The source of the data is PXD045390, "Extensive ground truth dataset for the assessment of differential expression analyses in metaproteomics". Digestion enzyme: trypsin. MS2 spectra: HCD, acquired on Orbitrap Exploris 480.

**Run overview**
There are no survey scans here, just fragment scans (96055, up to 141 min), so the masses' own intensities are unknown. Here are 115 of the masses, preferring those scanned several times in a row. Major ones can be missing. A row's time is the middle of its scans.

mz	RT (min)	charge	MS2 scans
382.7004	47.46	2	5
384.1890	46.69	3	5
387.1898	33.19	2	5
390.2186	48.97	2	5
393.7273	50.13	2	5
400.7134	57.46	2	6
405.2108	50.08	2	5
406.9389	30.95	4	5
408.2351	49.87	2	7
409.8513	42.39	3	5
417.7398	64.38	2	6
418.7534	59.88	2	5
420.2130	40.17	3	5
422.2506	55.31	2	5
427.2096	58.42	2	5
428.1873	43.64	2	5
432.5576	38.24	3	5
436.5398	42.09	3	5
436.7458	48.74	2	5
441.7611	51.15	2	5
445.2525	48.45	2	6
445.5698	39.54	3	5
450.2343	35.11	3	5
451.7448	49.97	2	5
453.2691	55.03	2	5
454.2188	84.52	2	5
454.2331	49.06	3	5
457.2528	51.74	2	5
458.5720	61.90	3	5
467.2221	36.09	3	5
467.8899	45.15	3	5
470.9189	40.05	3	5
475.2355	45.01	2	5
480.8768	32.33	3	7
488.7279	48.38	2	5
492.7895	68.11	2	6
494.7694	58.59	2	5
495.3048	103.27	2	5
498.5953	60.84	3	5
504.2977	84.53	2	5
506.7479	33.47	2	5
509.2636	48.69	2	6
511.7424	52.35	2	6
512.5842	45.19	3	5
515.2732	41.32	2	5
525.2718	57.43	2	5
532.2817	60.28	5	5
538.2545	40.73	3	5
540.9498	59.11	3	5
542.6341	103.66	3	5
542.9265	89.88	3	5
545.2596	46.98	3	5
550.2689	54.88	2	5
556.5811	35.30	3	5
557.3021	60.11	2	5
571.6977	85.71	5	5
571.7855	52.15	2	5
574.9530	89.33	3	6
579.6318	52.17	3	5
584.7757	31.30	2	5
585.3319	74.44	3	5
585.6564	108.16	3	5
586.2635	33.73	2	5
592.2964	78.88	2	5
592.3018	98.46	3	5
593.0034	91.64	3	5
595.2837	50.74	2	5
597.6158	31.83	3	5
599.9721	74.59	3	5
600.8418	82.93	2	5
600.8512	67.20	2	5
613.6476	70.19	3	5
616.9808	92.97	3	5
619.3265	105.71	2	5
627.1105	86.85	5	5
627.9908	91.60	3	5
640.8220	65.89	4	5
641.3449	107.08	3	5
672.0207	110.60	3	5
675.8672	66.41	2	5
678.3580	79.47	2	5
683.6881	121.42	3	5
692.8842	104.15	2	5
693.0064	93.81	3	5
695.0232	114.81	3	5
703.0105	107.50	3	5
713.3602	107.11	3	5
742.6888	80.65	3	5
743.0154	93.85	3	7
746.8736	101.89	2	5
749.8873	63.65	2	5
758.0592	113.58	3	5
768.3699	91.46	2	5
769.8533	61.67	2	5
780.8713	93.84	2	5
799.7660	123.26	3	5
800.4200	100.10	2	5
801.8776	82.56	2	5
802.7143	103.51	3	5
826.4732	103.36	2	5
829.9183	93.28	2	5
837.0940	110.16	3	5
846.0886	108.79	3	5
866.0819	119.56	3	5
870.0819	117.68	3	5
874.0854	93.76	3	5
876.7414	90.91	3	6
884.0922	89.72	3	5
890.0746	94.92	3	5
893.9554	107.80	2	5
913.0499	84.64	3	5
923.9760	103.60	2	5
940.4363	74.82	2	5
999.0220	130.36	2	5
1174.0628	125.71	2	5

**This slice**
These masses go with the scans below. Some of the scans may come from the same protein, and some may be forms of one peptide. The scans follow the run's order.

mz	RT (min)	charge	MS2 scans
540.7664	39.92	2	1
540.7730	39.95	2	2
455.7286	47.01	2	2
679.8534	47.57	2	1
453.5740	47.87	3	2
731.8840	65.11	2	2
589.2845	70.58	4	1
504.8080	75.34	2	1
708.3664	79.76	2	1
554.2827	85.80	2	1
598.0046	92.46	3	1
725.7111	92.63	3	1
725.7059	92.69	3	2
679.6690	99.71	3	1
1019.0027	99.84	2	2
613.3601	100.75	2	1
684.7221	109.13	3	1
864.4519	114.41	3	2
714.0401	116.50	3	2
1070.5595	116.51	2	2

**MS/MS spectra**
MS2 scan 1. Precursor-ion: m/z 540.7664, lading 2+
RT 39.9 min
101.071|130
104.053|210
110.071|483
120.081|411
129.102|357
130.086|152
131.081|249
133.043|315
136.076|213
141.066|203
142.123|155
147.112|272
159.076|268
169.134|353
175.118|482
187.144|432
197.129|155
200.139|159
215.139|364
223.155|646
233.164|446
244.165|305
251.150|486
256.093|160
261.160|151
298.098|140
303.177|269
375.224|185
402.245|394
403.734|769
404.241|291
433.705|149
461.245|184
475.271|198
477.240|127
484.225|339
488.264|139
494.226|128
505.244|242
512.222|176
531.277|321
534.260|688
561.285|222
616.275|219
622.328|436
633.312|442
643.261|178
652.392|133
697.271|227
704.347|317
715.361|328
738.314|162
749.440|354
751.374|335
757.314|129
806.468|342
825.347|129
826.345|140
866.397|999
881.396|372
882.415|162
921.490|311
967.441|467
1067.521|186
Peak annotations:
- 147.112: y1+
- 622.328: y5+
- 751.374: y6+
- 866.397: y7+
- 433.705: y7++
- 967.441: y8+
- 484.225: y8++
- 215.139: b2+
- 129.102: y1-H2O+
- 130.086: y1-NH3+
- 197.129: b2-H2O+
- 187.144: a2+
- 120.081: imm(F)
Putative peptide: LTDEFGRDK (99%)
From: Solute-binding component of ABC transporter (RL2750, Q1MFN5, Rhizobium johnstonii)

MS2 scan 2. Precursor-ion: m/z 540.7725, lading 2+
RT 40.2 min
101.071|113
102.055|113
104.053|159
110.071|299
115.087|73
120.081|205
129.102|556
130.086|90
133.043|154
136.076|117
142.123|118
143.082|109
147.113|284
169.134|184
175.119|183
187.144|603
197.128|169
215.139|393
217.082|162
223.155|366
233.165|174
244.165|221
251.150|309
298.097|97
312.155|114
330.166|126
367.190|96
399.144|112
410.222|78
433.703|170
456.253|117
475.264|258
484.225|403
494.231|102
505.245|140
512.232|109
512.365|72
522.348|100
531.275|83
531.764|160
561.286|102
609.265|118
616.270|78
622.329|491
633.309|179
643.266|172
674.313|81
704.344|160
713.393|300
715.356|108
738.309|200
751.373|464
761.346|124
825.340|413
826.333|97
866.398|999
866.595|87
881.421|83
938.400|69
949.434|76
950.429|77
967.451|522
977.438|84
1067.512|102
The same precursor as scan 1 and at about the same time. The peaks in common include scan 1's b2+, y1+, y5+, y6+, y7+, y7++, y8+ and y8++.
Peak annotations:
- 147.113: y1+
- 475.264: y4+
- 622.329: y5+
- 751.373: y6+
- 866.398: y7+
- 433.703: y7++
- 967.451: y8+
- 484.225: y8++
- 215.139: b2+
- 330.166: b3+
- 129.102: y1-H2O+
- 130.086: y1-NH3+
- 949.434: y8-H2O+
- 950.429: y8-NH3+
- 197.128: b2-H2O+
- 312.155: b3-H2O+
- 187.144: a2+
- 531.764: prec-H2O++
- 217.082: int TD
- 102.055: imm(E)
- 120.081: imm(F)
Putative peptide: LTDEFGRDK (99%)
From: Solute-binding component of ABC transporter (RL2750, Q1MFN5, Rhizobium johnstonii)
Apparently also in the isolation window: C(cam)HTIMNC(cam)AQTC(cam)PK (3+, m/z 540.90): y2+ 244.165, b2+ 298.097, b3+ 399.144, y4+ 505.245, b4+ 512.232, b5+ 643.266, y6+ 704.344

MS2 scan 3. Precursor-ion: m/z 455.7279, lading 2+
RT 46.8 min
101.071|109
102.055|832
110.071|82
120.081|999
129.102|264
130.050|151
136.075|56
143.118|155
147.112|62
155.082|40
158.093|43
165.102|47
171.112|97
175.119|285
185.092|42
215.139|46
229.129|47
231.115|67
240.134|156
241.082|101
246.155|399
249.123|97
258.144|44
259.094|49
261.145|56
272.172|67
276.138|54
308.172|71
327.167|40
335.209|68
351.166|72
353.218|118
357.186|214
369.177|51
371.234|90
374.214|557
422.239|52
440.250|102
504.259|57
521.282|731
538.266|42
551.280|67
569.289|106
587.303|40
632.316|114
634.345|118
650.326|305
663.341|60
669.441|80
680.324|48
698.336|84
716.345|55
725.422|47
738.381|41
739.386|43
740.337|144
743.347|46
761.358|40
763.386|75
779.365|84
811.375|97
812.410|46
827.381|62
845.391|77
Peak annotations:
- 175.119: y1+
- 246.155: y2+
- 538.266: y4+
- 740.337: y6+
- 811.375: y7+
- 171.112: b2+
- 158.093: y1-NH3+
- 229.129: y2-NH3+
- 143.118: a2+
- 102.055: imm(E)
- 136.075: imm(Y)
Putative peptide: VAAMEYAR (98%)
From: Short-chain dehydrogenase/reductase (RL3833, Q1MCK7, Rhizobium johnstonii)
Apparently also in the isolation window: EKLSEEEFQAR (3+, m/z 455.89): b2+ 258.144, y3+ 374.214, y4+ 521.282, b5+ 587.303, y5+ 650.326, b6+ 716.345, y6+ 779.365, b7+ 845.391

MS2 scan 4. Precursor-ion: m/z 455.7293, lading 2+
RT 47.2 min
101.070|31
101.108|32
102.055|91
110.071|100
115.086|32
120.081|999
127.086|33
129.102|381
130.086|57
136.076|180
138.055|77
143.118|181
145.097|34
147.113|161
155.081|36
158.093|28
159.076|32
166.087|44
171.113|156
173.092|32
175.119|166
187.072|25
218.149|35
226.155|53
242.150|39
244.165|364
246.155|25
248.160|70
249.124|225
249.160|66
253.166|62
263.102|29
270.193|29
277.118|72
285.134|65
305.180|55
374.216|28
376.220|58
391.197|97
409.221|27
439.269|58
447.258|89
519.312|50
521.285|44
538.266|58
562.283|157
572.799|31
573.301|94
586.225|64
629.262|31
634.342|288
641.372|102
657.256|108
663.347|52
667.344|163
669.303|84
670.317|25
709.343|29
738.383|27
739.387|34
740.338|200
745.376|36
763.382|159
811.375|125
Same precursor as scan 3 and at about the same time. The peaks in common include scan 3's b2+, y1+, y2+, y4+, y6+ and y7+.
Peak annotations:
- 175.119: y1+
- 246.155: y2+
- 409.221: y3+
- 538.266: y4+
- 669.303: y5+
- 740.338: y6+
- 811.375: y7+
- 171.113: b2+
- 242.150: b3+
- 158.093: y1-NH3+
- 143.118: a2+
- 102.055: imm(E)
- 136.076: imm(Y)
Putative peptide: VAAMEYAR (90%); FEDASITK (5%)
The fragments do not clearly separate these candidates.
From: Short-chain dehydrogenase/reductase (RL3833, Q1MCK7, Rhizobium johnstonii)
Apparently also in the isolation window: FHDGEAFDAASAK (3+, m/z 455.87): y1+ 147.113, y2+ 218.149, b2+ 285.134, y3+ 305.180, y4+ 376.220, y5+ 447.258, y6+ 562.283, b5+ 586.225

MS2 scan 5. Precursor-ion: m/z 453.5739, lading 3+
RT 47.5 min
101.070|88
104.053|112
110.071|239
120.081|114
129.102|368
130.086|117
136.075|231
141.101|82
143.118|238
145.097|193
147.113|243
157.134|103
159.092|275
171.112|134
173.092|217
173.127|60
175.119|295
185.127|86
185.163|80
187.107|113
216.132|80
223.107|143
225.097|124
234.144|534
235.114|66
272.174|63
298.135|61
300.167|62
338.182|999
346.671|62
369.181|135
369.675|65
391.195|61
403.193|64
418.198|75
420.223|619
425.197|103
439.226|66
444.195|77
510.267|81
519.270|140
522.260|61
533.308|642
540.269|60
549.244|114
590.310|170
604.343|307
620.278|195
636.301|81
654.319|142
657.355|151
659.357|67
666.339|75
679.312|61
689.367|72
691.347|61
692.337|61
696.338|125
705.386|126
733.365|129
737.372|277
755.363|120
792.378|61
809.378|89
Peak annotations:
- 147.113: y1+
- 234.144: y2+
- 420.223: y3+
- 533.308: y4+
- 604.343: y5+
- 705.386: y6+
- 338.182: b3+
- 439.226: b4+
- 654.319: b6+
- 755.363: b7+
- 129.102: y1-H2O+
- 130.086: y1-NH3+
- 216.132: y2-H2O+
- 403.193: y3-NH3+
- 522.260: b5-H2O+
- 636.301: b6-H2O+
- 369.181: b7-H2O++
- 369.675: b7-NH3++
- 809.378: b8-NH3+
- 173.127: a2+
- 145.097: int TA-CO
- 157.134: int AL-CO
- 173.092: int TA
- 185.127: int AL
- 225.097: int SH
- 110.071: imm(H)
- 159.092: imm(W)
Putative peptide: LSHTTNTALWSK (99%)
From: Solute-binding component of ABC transporter (RL2750, Q1MFN5, Rhizobium johnstonii)

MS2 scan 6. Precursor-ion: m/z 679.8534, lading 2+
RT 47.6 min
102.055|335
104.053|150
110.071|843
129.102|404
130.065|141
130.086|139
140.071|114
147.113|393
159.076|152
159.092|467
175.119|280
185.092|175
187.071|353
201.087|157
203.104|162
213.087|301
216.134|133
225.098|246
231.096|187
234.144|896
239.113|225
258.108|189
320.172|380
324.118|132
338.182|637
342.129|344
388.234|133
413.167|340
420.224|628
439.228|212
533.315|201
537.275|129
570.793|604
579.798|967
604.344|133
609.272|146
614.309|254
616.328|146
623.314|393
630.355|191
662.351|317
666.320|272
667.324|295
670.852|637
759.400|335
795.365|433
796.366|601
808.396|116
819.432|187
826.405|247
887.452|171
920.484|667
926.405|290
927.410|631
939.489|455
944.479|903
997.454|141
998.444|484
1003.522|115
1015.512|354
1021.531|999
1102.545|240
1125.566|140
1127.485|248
The same neutral mass as scan 5, in a different charge state and at about the same time. Recurring here: scan 5's b3+, b4+, y1+, y2+, y3+ and y5+.
Peak annotations:
- 147.113: y1+
- 234.144: y2+
- 420.224: y3+
- 604.344: y5+
- 819.432: y7+
- 920.484: y8+
- 1021.531: y9+
- 579.798: y10++
- 623.314: y11++
- 338.182: b3+
- 439.228: b4+
- 826.405: b8+
- 939.489: b9+
- 1125.566: b10+
- 129.102: y1-H2O+
- 130.086: y1-NH3+
- 216.134: y2-H2O+
- 1003.522: y9-H2O+
- 570.793: y10-H2O++
- 614.309: y11-H2O++
- 320.172: b3-H2O+
- 808.396: b8-H2O+
- 670.852: prec-H2O++
- 185.092: int TT-H2O
- 203.104: int TT
- 225.098: int SH
- 239.113: int HT
- 110.071: imm(H)
- 159.092: imm(W)
Putative peptide: LSHTTNTALWSK (99%)
From: Solute-binding component of ABC transporter (RL2750, Q1MFN5, Rhizobium johnstonii)
Apparently also in the isolation window: ETEAMEEQAYR (2+, m/z 678.79): y1+ 175.119, b2+ 231.096, y4+ 537.275, y5+ 666.320, y6+ 795.365, y7+ 926.405

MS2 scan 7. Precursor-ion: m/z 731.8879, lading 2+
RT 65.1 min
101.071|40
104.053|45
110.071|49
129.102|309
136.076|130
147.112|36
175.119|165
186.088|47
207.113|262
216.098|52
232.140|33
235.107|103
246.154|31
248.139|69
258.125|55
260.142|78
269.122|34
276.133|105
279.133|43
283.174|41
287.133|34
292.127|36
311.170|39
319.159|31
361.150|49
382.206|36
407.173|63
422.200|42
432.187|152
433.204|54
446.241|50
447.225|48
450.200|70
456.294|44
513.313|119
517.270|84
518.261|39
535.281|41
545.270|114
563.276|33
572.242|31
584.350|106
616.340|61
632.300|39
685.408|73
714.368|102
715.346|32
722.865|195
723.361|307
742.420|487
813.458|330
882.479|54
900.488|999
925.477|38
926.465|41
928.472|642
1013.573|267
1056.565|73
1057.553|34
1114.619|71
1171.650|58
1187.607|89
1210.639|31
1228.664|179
Peak annotations:
- 175.119: y1+
- 246.154: y2+
- 456.294: y4+
- 513.313: y5+
- 584.350: y6+
- 742.420: y8+
- 813.458: y9+
- 900.488: y10+
- 1013.573: y11+
- 1114.619: y12+
- 1171.650: y13+
- 1228.664: y14+
- 235.107: b2+
- 292.127: b3+
- 450.200: b5+
- 882.479: y10-H2O+
- 432.187: b5-H2O+
- 545.270: b6-H2O+
- 632.300: b7-H2O+
- 207.113: a2+
- 422.200: a5+
- 216.098: int GGT
- 287.133: int GTAG
- 136.076: imm(Y)
Putative peptide: AYGGTISAGTAGPIAR (50%); AYGGTLSAGTAGPIAR (50%)
These differ only by I and L, which have the same mass.
From: Penicillin binding protein (RL3313, Q1ME27, Rhizobium johnstonii)
Apparently also in the isolation window: QFMKPEEALVDR (2+, m/z 731.87): b2+ 276.133, b3+ 407.173, y8+ 928.472, y9+ 1056.565, y10+ 1187.607

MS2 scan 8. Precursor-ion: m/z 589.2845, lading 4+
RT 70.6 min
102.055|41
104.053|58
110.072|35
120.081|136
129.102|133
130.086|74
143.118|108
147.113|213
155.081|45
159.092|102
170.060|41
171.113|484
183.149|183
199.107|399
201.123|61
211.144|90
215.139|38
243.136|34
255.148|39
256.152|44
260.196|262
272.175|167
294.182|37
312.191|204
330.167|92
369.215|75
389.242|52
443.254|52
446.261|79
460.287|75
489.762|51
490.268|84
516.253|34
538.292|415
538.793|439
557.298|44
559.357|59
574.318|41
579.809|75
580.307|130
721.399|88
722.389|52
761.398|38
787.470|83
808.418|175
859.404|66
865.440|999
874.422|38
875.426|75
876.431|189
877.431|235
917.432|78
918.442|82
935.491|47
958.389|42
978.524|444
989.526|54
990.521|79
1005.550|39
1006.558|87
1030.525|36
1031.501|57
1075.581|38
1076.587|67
Peak annotations: no ion series assigned
Putative peptide: not identified

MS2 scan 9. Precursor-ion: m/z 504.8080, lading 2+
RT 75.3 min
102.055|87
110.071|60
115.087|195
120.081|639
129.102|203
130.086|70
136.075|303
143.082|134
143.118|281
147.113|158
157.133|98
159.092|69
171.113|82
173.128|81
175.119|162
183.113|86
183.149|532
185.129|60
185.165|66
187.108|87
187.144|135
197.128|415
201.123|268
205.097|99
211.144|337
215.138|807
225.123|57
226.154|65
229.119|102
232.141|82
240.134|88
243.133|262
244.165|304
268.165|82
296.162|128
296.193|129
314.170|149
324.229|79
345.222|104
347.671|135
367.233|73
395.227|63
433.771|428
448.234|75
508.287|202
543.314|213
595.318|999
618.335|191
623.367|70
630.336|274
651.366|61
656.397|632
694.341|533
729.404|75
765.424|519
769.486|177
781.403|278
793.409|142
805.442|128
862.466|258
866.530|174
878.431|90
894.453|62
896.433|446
Peak annotations:
- 147.113: y1+
- 244.165: y2+
- 543.314: y5+
- 656.397: y6+
- 769.486: y7+
- 866.530: y8+
- 433.771: y8++
- 143.082: b2+
- 240.134: b3+
- 129.102: y1-H2O+
- 130.086: y1-NH3+
- 226.154: y2-H2O+
- 115.087: a2+
- 102.055: imm(E)
Putative peptide: AAPILGIEPK (99%)
From: Penicillin binding protein (RL3313, Q1ME27, Rhizobium johnstonii)
Apparently also in the isolation window: ELAVSYLGR (2+, m/z 504.28): y1+ 175.119, y2+ 232.141, b2+ 243.133, b3+ 314.170, y3+ 345.222, y4+ 508.287, y5+ 595.318, y7+ 765.424

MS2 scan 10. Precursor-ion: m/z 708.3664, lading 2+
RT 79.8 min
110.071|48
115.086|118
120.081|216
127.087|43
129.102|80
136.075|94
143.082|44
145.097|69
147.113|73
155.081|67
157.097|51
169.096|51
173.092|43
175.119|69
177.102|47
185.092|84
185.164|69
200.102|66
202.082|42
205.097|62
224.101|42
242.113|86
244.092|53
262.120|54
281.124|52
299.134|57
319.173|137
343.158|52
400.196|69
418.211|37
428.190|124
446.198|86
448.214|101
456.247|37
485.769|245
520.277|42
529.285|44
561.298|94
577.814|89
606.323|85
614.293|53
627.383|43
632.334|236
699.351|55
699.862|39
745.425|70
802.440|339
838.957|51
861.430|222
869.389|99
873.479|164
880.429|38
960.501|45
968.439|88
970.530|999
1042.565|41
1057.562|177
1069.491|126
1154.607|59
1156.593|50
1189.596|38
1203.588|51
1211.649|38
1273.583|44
Peak annotations:
- 175.119: y1+
- 319.173: y3+
- 448.214: y4+
- 561.298: y5+
- 632.334: y6+
- 745.425: y7+
- 802.440: y8+
- 873.479: y9+
- 970.530: y10+
- 485.769: y10++
- 1057.562: y11+
- 529.285: y11++
- 577.814: y12++
- 1211.649: y13+
- 606.323: y13++
- 205.097: b2+
- 262.120: b3+
- 446.198: b5+
- 614.293: b7+
- 520.277: y11-H2O++
- 428.190: b5-H2O+
- 177.102: a2+
- 418.211: a5+
- 127.087: int GP-CO
- 155.081: int GP
- 157.097: int PS-CO
- 169.096: int PA
- 185.092: int PS
- 224.101: int GPS-H2O
- 242.113: int GPS
- 299.134: int GGPS
- 120.081: imm(F)
Putative peptide: FGGPSPAGLAIEGSR (99%)
From: Penicillin binding protein (RL3313, Q1ME27, Rhizobium johnstonii)
Apparently also in the isolation window: IVNEVPNC(cam)VMLK (2+, m/z 708.37): y1+ 147.113, b4+ 456.247, y7+ 861.430, y8+ 960.501, y10+ 1203.588

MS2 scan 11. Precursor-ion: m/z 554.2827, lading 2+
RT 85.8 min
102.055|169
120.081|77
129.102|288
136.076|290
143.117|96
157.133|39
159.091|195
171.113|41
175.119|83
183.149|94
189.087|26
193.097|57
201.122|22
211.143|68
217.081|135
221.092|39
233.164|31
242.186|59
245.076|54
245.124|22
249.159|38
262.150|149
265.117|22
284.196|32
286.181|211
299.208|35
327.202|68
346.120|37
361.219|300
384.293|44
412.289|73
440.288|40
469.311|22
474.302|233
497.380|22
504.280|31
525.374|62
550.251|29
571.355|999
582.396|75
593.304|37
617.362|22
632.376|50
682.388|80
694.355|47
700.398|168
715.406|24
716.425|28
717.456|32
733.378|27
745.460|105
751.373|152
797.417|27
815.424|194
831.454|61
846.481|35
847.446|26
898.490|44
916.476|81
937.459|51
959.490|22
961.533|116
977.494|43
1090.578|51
Peak annotations:
- 175.119: y1+
- 593.304: y5+
- 694.355: y6+
- 751.373: y7+
- 937.459: y8+
- 171.113: b2+
- 143.117: a2+
- 102.055: imm(E)
- 120.081: imm(F)
- 159.091: imm(W)
Putative peptide: GLWGTAEAFR (90%)
From: Solute-binding component of ABC transporter (RL2750, Q1MFN5, Rhizobium johnstonii)

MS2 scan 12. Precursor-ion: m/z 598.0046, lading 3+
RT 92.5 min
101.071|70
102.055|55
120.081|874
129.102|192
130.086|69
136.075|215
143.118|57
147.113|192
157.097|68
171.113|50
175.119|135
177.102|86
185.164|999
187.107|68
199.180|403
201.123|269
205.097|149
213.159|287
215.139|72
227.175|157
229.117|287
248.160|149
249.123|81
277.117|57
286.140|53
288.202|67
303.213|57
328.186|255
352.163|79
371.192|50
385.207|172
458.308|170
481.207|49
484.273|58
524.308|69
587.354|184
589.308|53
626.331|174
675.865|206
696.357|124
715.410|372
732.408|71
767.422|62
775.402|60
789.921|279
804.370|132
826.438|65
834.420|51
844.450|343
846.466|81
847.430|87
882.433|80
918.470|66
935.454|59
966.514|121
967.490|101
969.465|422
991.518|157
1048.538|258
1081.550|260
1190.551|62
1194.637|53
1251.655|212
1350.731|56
Peak annotations:
- 147.113: y1+
- 248.160: y2+
- 524.308: y4+
- 767.422: y6+
- 966.514: y8+
- 1081.550: y9+
- 1194.637: y10+
- 1251.655: y11+
- 626.331: y11++
- 1350.731: y12+
- 675.865: y12++
- 732.408: y13++
- 789.921: y14++
- 846.466: y15++
- 213.159: b2+
- 328.186: b3+
- 129.102: y1-H2O+
- 130.086: y1-NH3+
- 589.308: y10-NH3++
- 185.164: a2+
- 286.140: int GID
- 385.207: int DIVG
- 101.071: imm(Q)
- 136.075: imm(Y)
Putative peptide: VIDIVGIDAQKDYLTK with an M+1 precursor (99%)
From: Penicillin binding protein (RL3313, Q1ME27, Rhizobium johnstonii)

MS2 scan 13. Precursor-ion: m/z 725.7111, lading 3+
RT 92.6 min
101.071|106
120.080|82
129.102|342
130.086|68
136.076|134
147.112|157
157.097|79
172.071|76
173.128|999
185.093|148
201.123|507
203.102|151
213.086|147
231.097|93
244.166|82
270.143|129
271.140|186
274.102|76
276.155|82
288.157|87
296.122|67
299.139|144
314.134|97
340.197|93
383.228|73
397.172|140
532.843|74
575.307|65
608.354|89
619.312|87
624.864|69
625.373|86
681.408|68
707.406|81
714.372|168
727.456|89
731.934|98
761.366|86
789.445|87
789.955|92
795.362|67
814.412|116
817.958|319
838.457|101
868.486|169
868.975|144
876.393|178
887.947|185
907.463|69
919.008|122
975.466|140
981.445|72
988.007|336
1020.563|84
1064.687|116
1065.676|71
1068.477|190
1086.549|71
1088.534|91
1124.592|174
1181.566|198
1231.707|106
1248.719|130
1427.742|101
Peak annotations:
- 147.112: y1+
- 276.155: y2+
- 575.307: y5+
- 761.366: y7+
- 876.393: y8+
- 975.466: y9+
- 1088.534: y10+
- 1427.742: y13+
- 714.372: y13++
- 814.412: y15++
- 887.947: y16++
- 988.007: y18++
- 201.123: b2+
- 288.157: b3+
- 129.102: y1-H2O+
- 130.086: y1-NH3+
- 270.143: b3-H2O+
- 383.228: b4-H2O+
- 173.128: a2+
- 340.197: int PNK
- 120.080: imm(F)
Putative peptide: TVSLFAEPNKIVDADEAVEK (99%)
From: Penicillin binding protein (RL3313, Q1ME27, Rhizobium johnstonii)

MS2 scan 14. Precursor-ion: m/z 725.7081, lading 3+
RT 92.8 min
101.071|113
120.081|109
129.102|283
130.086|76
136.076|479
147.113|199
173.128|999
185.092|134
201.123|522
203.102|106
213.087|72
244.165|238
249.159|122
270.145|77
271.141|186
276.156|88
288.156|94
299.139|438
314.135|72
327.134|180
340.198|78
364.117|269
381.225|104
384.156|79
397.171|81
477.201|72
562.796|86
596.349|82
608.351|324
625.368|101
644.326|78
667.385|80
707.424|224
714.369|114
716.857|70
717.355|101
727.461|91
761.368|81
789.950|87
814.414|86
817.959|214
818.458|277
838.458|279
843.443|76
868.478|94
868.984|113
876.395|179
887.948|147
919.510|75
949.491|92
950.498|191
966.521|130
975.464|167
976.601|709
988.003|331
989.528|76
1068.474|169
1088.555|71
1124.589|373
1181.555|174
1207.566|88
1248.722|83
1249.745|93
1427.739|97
Same precursor as scan 13 and at about the same time. Shared peaks include scan 13's y8+, y9+, y10+, y13+, y13++, y15++, y16++ and y18++.
Peak annotations:
- 147.113: y1+
- 276.156: y2+
- 761.368: y7+
- 876.395: y8+
- 975.464: y9+
- 1088.555: y10+
- 1427.739: y13+
- 714.369: y13++
- 814.414: y15++
- 887.948: y16++
- 988.003: y18++
- 201.123: b2+
- 288.156: b3+
- 950.498: b18++
- 129.102: y1-H2O+
- 130.086: y1-NH3+
- 270.145: b3-H2O+
- 173.128: a2+
- 340.198: int PNK
- 120.081: imm(F)
Putative peptide: TVSLFAEPNKIVDADEAVEK (99%)
From: Penicillin binding protein (RL3313, Q1ME27, Rhizobium johnstonii)

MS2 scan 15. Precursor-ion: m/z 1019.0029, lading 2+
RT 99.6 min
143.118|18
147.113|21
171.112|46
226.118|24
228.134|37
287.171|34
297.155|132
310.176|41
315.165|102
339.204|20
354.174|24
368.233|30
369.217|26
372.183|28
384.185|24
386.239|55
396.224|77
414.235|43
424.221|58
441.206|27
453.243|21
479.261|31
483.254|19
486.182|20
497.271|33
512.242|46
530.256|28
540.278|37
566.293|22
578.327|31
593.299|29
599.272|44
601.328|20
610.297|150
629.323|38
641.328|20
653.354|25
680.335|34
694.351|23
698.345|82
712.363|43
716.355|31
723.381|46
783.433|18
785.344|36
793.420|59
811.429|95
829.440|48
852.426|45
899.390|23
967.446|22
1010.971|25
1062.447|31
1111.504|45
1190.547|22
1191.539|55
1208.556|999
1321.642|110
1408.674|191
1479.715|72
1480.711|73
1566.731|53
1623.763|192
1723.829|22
Peak annotations:
- 147.113: y1+
- 310.176: y2+
- 424.221: y3+
- 610.297: y4+
- 723.381: y5+
- 852.426: y6+
- 967.446: y7+
- 1111.504: y9+
- 1208.556: y10+
- 1321.642: y11+
- 1408.674: y12+
- 1479.715: y13+
- 1566.731: y14+
- 1623.763: y15+
- 171.112: b2+
- 228.134: b3+
- 315.165: b4+
- 414.235: b5+
- 629.323: b8+
- 716.355: b9+
- 829.440: b10+
- 1190.547: y10-H2O+
- 1191.539: y10-NH3+
- 297.155: b4-H2O+
- 396.224: b5-H2O+
- 453.243: b6-H2O+
- 540.278: b7-H2O+
- 698.345: b9-H2O+
- 811.429: b10-H2O+
- 143.118: a2+
- 287.171: a4+
- 386.239: a5+
- 601.328: a8+
- 486.182: int PGSDE
- 1480.711: y13+ isotope
Putative peptide: VAGSVGSASLPGSDEIWNYK (99%)
From: Solute-binding component of ABC transporter (RL2750, Q1MFN5, Rhizobium johnstonii)

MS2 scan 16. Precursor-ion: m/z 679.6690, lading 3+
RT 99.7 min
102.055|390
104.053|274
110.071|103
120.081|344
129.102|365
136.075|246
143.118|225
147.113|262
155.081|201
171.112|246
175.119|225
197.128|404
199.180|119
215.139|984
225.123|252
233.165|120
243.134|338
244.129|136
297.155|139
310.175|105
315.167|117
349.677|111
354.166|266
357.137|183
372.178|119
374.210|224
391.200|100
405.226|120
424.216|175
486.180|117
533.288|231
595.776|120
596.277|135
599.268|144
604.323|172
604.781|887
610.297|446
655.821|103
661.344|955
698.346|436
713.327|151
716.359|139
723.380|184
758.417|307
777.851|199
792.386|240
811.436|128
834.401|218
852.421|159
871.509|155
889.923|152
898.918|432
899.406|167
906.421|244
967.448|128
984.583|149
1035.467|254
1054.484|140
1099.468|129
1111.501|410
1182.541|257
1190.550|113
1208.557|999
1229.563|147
Same neutral mass as scan 15, at another charge and at about the same time. Shared peaks include that scan's y2+, y3+, y4+, y5+, y6+, y7+, y9+ and y10+.
Peak annotations:
- 147.113: y1+
- 310.175: y2+
- 424.216: y3+
- 610.297: y4+
- 723.380: y5+
- 852.421: y6+
- 967.448: y7+
- 1054.484: y8+
- 1111.501: y9+
- 1208.557: y10+
- 604.781: y10++
- 171.112: b2+
- 315.167: b4+
- 716.359: b9+
- 129.102: y1-H2O+
- 1190.550: y10-H2O+
- 595.776: y10-H2O++
- 297.155: b4-H2O+
- 698.346: b9-H2O+
- 811.436: b10-H2O+
- 143.118: a2+
- 244.129: int GSV
- 357.137: int PGSD
- 486.180: int PGSDE
- 599.268: int PGSDEI
- 102.055: imm(E)
- 136.075: imm(Y)
- 596.277: y10-H2O++ isotope
Putative peptide: VAGSVGSASLPGSDEIWNYK (99%)
From: Solute-binding component of ABC transporter (RL2750, Q1MFN5, Rhizobium johnstonii)
Apparently also in the isolation window: EIELEDKFENMGAQMVR (3+, m/z 680.32): y1+ 175.119, b2+ 243.134, b3+ 372.178, y3+ 405.226, y4+ 533.288, y5+ 604.323, y6+ 661.344, y7+ 792.386, y8+ 906.421, y9+ 1035.467, y10+ 1182.541

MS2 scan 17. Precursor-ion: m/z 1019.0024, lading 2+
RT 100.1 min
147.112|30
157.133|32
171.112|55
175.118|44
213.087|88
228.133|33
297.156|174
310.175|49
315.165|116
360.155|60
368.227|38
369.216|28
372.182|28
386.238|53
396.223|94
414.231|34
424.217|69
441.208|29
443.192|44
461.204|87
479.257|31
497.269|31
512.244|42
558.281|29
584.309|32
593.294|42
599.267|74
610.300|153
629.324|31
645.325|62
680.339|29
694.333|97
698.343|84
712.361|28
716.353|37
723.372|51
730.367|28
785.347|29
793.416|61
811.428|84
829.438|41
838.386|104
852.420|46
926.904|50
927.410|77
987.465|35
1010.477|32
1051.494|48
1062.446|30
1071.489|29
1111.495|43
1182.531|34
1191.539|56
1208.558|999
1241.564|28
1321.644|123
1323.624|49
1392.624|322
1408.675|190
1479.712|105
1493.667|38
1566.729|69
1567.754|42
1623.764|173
The same precursor as scan 15 and at about the same time. Recurring here: scan 15's y6+, y9+, y10+, y11+, y12+, y13+, y14+ and y15+.
Peak annotations:
- 147.112: y1+
- 310.175: y2+
- 424.217: y3+
- 610.300: y4+
- 723.372: y5+
- 852.420: y6+
- 1111.495: y9+
- 1208.558: y10+
- 1321.644: y11+
- 1408.675: y12+
- 1479.712: y13+
- 1566.729: y14+
- 1623.764: y15+
- 171.112: b2+
- 228.133: b3+
- 315.165: b4+
- 414.231: b5+
- 558.281: b7+
- 629.324: b8+
- 716.353: b9+
- 829.438: b10+
- 1191.539: y10-NH3+
- 297.156: b4-H2O+
- 396.223: b5-H2O+
- 698.343: b9-H2O+
- 811.428: b10-H2O+
- 386.238: a5+
- 1010.477: prec-NH3++
- 599.267: int PGSDEI
Putative peptide: VAGSVGSASLPGSDEIWNYK (99%)
From: Solute-binding component of ABC transporter (RL2750, Q1MFN5, Rhizobium johnstonii)

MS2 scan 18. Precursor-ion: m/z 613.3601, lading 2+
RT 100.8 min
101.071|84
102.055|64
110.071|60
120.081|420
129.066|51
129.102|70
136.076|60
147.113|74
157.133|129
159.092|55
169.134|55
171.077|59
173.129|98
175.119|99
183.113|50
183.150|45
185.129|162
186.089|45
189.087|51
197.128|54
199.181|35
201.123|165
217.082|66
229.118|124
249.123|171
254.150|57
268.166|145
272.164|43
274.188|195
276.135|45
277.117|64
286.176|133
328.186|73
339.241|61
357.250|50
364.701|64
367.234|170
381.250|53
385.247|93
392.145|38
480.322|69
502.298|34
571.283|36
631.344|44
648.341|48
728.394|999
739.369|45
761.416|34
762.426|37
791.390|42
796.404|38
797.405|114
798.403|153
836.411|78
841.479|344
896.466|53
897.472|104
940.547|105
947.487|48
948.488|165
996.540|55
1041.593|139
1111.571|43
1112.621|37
Peak annotations:
- 175.119: y1+
- 274.188: y2+
- 502.298: y4+
- 631.344: y5+
- 728.394: y6+
- 364.701: y6++
- 841.479: y7+
- 940.547: y8+
- 1041.593: y9+
- 1112.621: y10+
- 185.129: b2+
- 286.176: b3+
- 385.247: b4+
- 268.166: b3-H2O+
- 367.234: b4-H2O+
- 480.322: b5-H2O+
- 157.133: a2+
- 357.250: a4+
- 173.129: int TV-CO
- 183.113: int TV-H2O
- 201.123: int TV
- 229.118: int LD
- 328.186: int LDV
- 102.055: imm(E)
Putative peptide: LATVLPELDVR (99%)
From: Penicillin binding protein (RL3313, Q1ME27, Rhizobium johnstonii)

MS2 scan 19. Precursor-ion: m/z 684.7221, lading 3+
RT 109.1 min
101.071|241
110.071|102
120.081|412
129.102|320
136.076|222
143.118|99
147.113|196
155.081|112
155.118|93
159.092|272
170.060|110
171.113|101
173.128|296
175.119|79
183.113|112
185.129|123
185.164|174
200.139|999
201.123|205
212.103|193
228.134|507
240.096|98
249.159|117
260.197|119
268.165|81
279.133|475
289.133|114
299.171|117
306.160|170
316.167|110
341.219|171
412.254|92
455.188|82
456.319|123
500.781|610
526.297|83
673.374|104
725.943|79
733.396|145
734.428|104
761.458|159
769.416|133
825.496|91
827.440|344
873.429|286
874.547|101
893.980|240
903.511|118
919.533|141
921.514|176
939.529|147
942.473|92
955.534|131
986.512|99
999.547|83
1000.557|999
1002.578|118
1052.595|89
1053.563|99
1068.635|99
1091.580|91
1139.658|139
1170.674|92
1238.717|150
Peak annotations:
- 147.113: y1+
- 733.396: y6+
- 903.511: y8+
- 1000.557: y9+
- 500.781: y9++
- 1170.674: y11+
- 734.428: y14++
- 769.416: b7+
- 939.529: b9+
- 1052.595: b10+
- 129.102: y1-H2O+
- 240.096: b2-NH3+
- 455.188: b4-NH3+
- 921.514: b9-H2O+
- 101.071: a1+
- 316.167: a3+
- 268.165: int GIP
- 120.081: imm(F)
Putative peptide: QQSQILALGIPGIGFRPEK (90%)
From: Penicillin binding protein (RL3313, Q1ME27, Rhizobium johnstonii)
Apparently also in the isolation window: NIIANPNC(cam)STAQLVVALKPLHDFAK (4+, m/z 684.37): b2+ 228.134, b3+ 341.219, b4+ 412.254, b5+ 526.297, y7+ 827.440, y8+ 955.534, y10+ 1139.658, y11+ 1238.717

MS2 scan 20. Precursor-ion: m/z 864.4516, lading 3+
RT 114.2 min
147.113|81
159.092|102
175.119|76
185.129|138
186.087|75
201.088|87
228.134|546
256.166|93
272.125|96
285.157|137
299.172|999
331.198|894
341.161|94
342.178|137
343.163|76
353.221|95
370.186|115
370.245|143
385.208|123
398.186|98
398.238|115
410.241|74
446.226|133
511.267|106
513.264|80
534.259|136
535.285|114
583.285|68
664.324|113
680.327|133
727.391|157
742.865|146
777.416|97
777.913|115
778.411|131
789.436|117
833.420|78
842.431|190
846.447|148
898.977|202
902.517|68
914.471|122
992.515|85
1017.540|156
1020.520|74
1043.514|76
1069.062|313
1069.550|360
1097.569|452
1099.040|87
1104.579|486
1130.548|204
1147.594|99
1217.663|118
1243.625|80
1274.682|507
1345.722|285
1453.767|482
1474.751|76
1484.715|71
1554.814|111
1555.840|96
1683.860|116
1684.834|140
Peak annotations:
- 175.119: y1+
- 535.285: y5+
- 664.324: y6+
- 777.416: y7+
- 914.471: y8+
- 1043.514: y9+
- 1130.548: y10+
- 1243.625: y11+
- 1453.767: y13+
- 727.391: y13++
- 1554.814: y14+
- 777.913: y14++
- 1683.860: y15+
- 842.431: y15++
- 898.977: y16++
- 1020.520: y18++
- 1069.062: y19++
- 1097.569: y20++
- 228.134: b2+
- 299.172: b3+
- 398.238: b4+
- 833.420: y15-H2O++
- 370.245: a4+
- 186.087: int NA
- 201.088: int EA
- 285.157: int NAV
- 341.161: int PGW
- 342.178: int NAVG
- 398.186: int GPGW
- 583.285: int PGWIE
- 159.092: imm(W)
- 778.411: y14++ isotope
Putative peptide: INAVGPGWIETPLLSEHLEATSTR (99%)
From: Short-chain dehydrogenase/reductase (RL3833, Q1MCK7, Rhizobium johnstonii)

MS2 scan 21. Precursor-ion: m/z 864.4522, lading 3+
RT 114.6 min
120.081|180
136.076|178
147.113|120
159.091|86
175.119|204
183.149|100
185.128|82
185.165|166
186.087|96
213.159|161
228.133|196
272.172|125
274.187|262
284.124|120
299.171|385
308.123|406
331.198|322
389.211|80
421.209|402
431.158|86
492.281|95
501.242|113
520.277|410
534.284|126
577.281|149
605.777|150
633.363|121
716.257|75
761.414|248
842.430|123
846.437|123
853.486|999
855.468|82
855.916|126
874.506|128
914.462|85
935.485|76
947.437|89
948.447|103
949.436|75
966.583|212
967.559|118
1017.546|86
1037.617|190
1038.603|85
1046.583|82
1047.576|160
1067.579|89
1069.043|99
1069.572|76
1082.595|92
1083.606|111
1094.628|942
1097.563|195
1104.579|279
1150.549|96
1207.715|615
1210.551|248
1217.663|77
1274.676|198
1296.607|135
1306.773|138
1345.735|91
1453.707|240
The same precursor as scan 20 and at about the same time. Recurring here: scan 20's b2+, b3+, y1+, y8+, y15++, y19++ and y20++.
Peak annotations:
- 175.119: y1+
- 389.211: y7++
- 914.462: y8+
- 842.430: y15++
- 1069.043: y19++
- 1097.563: y20++
- 228.133: b2+
- 299.171: b3+
- 159.091: imm(W)
Putative peptide: INAVGPGWIETPLLSEHLEATSTR (90%)
From: Short-chain dehydrogenase/reductase (RL3833, Q1MCK7, Rhizobium johnstonii)

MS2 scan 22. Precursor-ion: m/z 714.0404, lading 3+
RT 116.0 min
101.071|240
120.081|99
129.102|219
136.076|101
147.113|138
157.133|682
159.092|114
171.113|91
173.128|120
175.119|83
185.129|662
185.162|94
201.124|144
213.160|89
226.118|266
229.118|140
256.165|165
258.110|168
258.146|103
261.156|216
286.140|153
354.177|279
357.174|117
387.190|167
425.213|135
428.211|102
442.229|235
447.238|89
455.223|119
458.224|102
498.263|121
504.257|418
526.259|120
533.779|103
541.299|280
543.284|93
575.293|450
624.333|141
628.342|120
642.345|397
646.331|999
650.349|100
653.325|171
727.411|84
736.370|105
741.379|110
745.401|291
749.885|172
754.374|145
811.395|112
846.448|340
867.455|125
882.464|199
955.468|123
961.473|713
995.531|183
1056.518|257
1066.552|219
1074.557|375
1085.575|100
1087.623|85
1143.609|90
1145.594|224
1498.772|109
Peak annotations:
- 147.113: y1+
- 261.156: y2+
- 447.238: y3+
- 504.257: y4+
- 575.293: y5+
- 646.331: y6+
- 745.401: y7+
- 846.448: y8+
- 961.473: y9+
- 1074.557: y10+
- 1145.594: y11+
- 1498.772: y14+
- 749.885: y14++
- 185.129: b2+
- 256.165: b3+
- 442.229: b5+
- 541.299: b6+
- 642.345: b7+
- 867.455: b9+
- 1066.552: b11+
- 129.102: y1-H2O+
- 741.379: y14-NH3++
- 624.333: b7-H2O+
- 157.133: a2+
- 171.113: int VA
- 173.128: int VT-CO
- 201.124: int VT
- 226.118: int PQ
- 229.118: int EV
- 258.110: int AGE
- 286.140: int GEV
- 354.177: int PQQ
- 357.174: int AGEV
- 387.190: int GEVT
- 425.213: int PQQA
- 428.211: int QALD
- 455.223: int TPQQ
- 653.325: int PQQALD
- 101.071: imm(Q)
- 159.092: imm(W)
Putative peptide: ALAGEVTPQQALDTVAAGWNK (99%)
From: Solute-binding component of ABC transporter (RL2750, Q1MFN5, Rhizobium johnstonii)

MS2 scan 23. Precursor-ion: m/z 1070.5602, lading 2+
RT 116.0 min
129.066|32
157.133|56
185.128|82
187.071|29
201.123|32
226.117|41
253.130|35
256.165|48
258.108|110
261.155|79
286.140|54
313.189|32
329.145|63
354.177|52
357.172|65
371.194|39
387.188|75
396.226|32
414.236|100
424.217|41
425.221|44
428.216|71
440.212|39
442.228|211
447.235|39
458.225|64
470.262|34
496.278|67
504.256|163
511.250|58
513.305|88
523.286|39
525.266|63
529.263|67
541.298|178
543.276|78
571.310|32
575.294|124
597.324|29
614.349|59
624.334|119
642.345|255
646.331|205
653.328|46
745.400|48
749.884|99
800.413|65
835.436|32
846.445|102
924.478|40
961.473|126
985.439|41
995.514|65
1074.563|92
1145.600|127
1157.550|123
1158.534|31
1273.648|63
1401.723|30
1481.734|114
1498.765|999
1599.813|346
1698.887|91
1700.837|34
The same neutral mass as scan 22, in a different charge state and at about the same time. The peaks in common include scan 22's y6+, y7+, y8+, y9+, y10+, y11+, y14+ and y14++.
Peak annotations:
- 261.155: y2+
- 447.235: y3+
- 504.256: y4+
- 575.294: y5+
- 646.331: y6+
- 745.400: y7+
- 846.445: y8+
- 961.473: y9+
- 1074.563: y10+
- 1145.600: y11+
- 1273.648: y12+
- 1401.723: y13+
- 1498.765: y14+
- 749.884: y14++
- 1599.813: y15+
- 800.413: y15++
- 1698.887: y16+
- 185.128: b2+
- 256.165: b3+
- 313.189: b4+
- 442.228: b5+
- 541.298: b6+
- 642.345: b7+
- 995.514: b10+
- 529.263: y10-NH3++
- 1481.734: y14-NH3+
- 424.217: b5-H2O+
- 523.286: b6-H2O+
- 624.334: b7-H2O+
- 157.133: a2+
- 414.236: a5+
- 513.305: a6+
- 614.349: a7+
- 129.066: int AG
- 187.071: int GE
- 201.123: int VT
- 226.117: int PQ
- 258.108: int AGE
- 286.140: int GEV
- 354.177: int PQQ
- 371.194: int LAGE
- 387.188: int GEVT
- 428.216: int QALD
- 653.328: int PQQALD
Putative peptide: ALAGEVTPQQALDTVAAGWNK (99%)
From: Solute-binding component of ABC transporter (RL2750, Q1MFN5, Rhizobium johnstonii)

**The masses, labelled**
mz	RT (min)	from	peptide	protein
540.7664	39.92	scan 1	LTDEFGRDK	Solute-binding component of ABC transporter (Q1MFN5)
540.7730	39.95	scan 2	LTDEFGRDK	Solute-binding component of ABC transporter (Q1MFN5)
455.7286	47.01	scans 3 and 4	VAAMEYAR	Short-chain dehydrogenase/reductase (Q1MCK7)
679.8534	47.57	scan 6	LSHTTNTALWSK	Solute-binding component of ABC transporter (Q1MFN5)
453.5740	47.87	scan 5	LSHTTNTALWSK	Solute-binding component of ABC transporter (Q1MFN5)
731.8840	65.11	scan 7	AYGGTISAGTAGPIAR (I or L uncertain)	Penicillin binding protein (Q1ME27)
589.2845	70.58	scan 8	unknown	-
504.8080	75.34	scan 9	AAPILGIEPK	Penicillin binding protein (Q1ME27)
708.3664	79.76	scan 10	FGGPSPAGLAIEGSR	Penicillin binding protein (Q1ME27)
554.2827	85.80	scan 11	GLWGTAEAFR	Solute-binding component of ABC transporter (Q1MFN5)
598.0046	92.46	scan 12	VIDIVGIDAQKDYLTK with an M+1 precursor	Penicillin binding protein (Q1ME27)
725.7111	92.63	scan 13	TVSLFAEPNKIVDADEAVEK	Penicillin binding protein (Q1ME27)
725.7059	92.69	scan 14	TVSLFAEPNKIVDADEAVEK	Penicillin binding protein (Q1ME27)
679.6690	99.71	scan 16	VAGSVGSASLPGSDEIWNYK	Solute-binding component of ABC transporter (Q1MFN5)
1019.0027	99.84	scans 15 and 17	VAGSVGSASLPGSDEIWNYK	Solute-binding component of ABC transporter (Q1MFN5)
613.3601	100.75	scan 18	LATVLPELDVR	Penicillin binding protein (Q1ME27)
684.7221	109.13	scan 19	QQSQILALGIPGIGFRPEK	Penicillin binding protein (Q1ME27)
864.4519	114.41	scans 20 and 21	INAVGPGWIETPLLSEHLEATSTR	Short-chain dehydrogenase/reductase (Q1MCK7)
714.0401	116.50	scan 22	ALAGEVTPQQALDTVAAGWNK	Solute-binding component of ABC transporter (Q1MFN5)
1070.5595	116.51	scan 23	ALAGEVTPQQALDTVAAGWNK	Solute-binding component of ABC transporter (Q1MFN5)

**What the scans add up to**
- Scans 1, 2, 5, 6, 11, 15, 16, 17, 22 and 23: 5 peptides of Solute-binding component of ABC transporter (RL2750, Q1MFN5, Rhizobium johnstonii). These scans cover residues 194-203, 301-320, 384-395 and 441-470 of its 484 residues.
- Scans 3, 4, 20 and 21: 2 peptides of Short-chain dehydrogenase/reductase (RL3833, Q1MCK7, Rhizobium johnstonii). These scans cover residues 170-177 and 182-205 of its 251 residues.
- Scans 7, 9, 10, 12, 13, 14, 18 and 19: 7 peptides of Penicillin binding protein (RL3313, Q1ME27, Rhizobium johnstonii). These scans cover residues 24-38, 108-138, 162-180, 370-385, 544-559 and 565-574 of its 586 residues.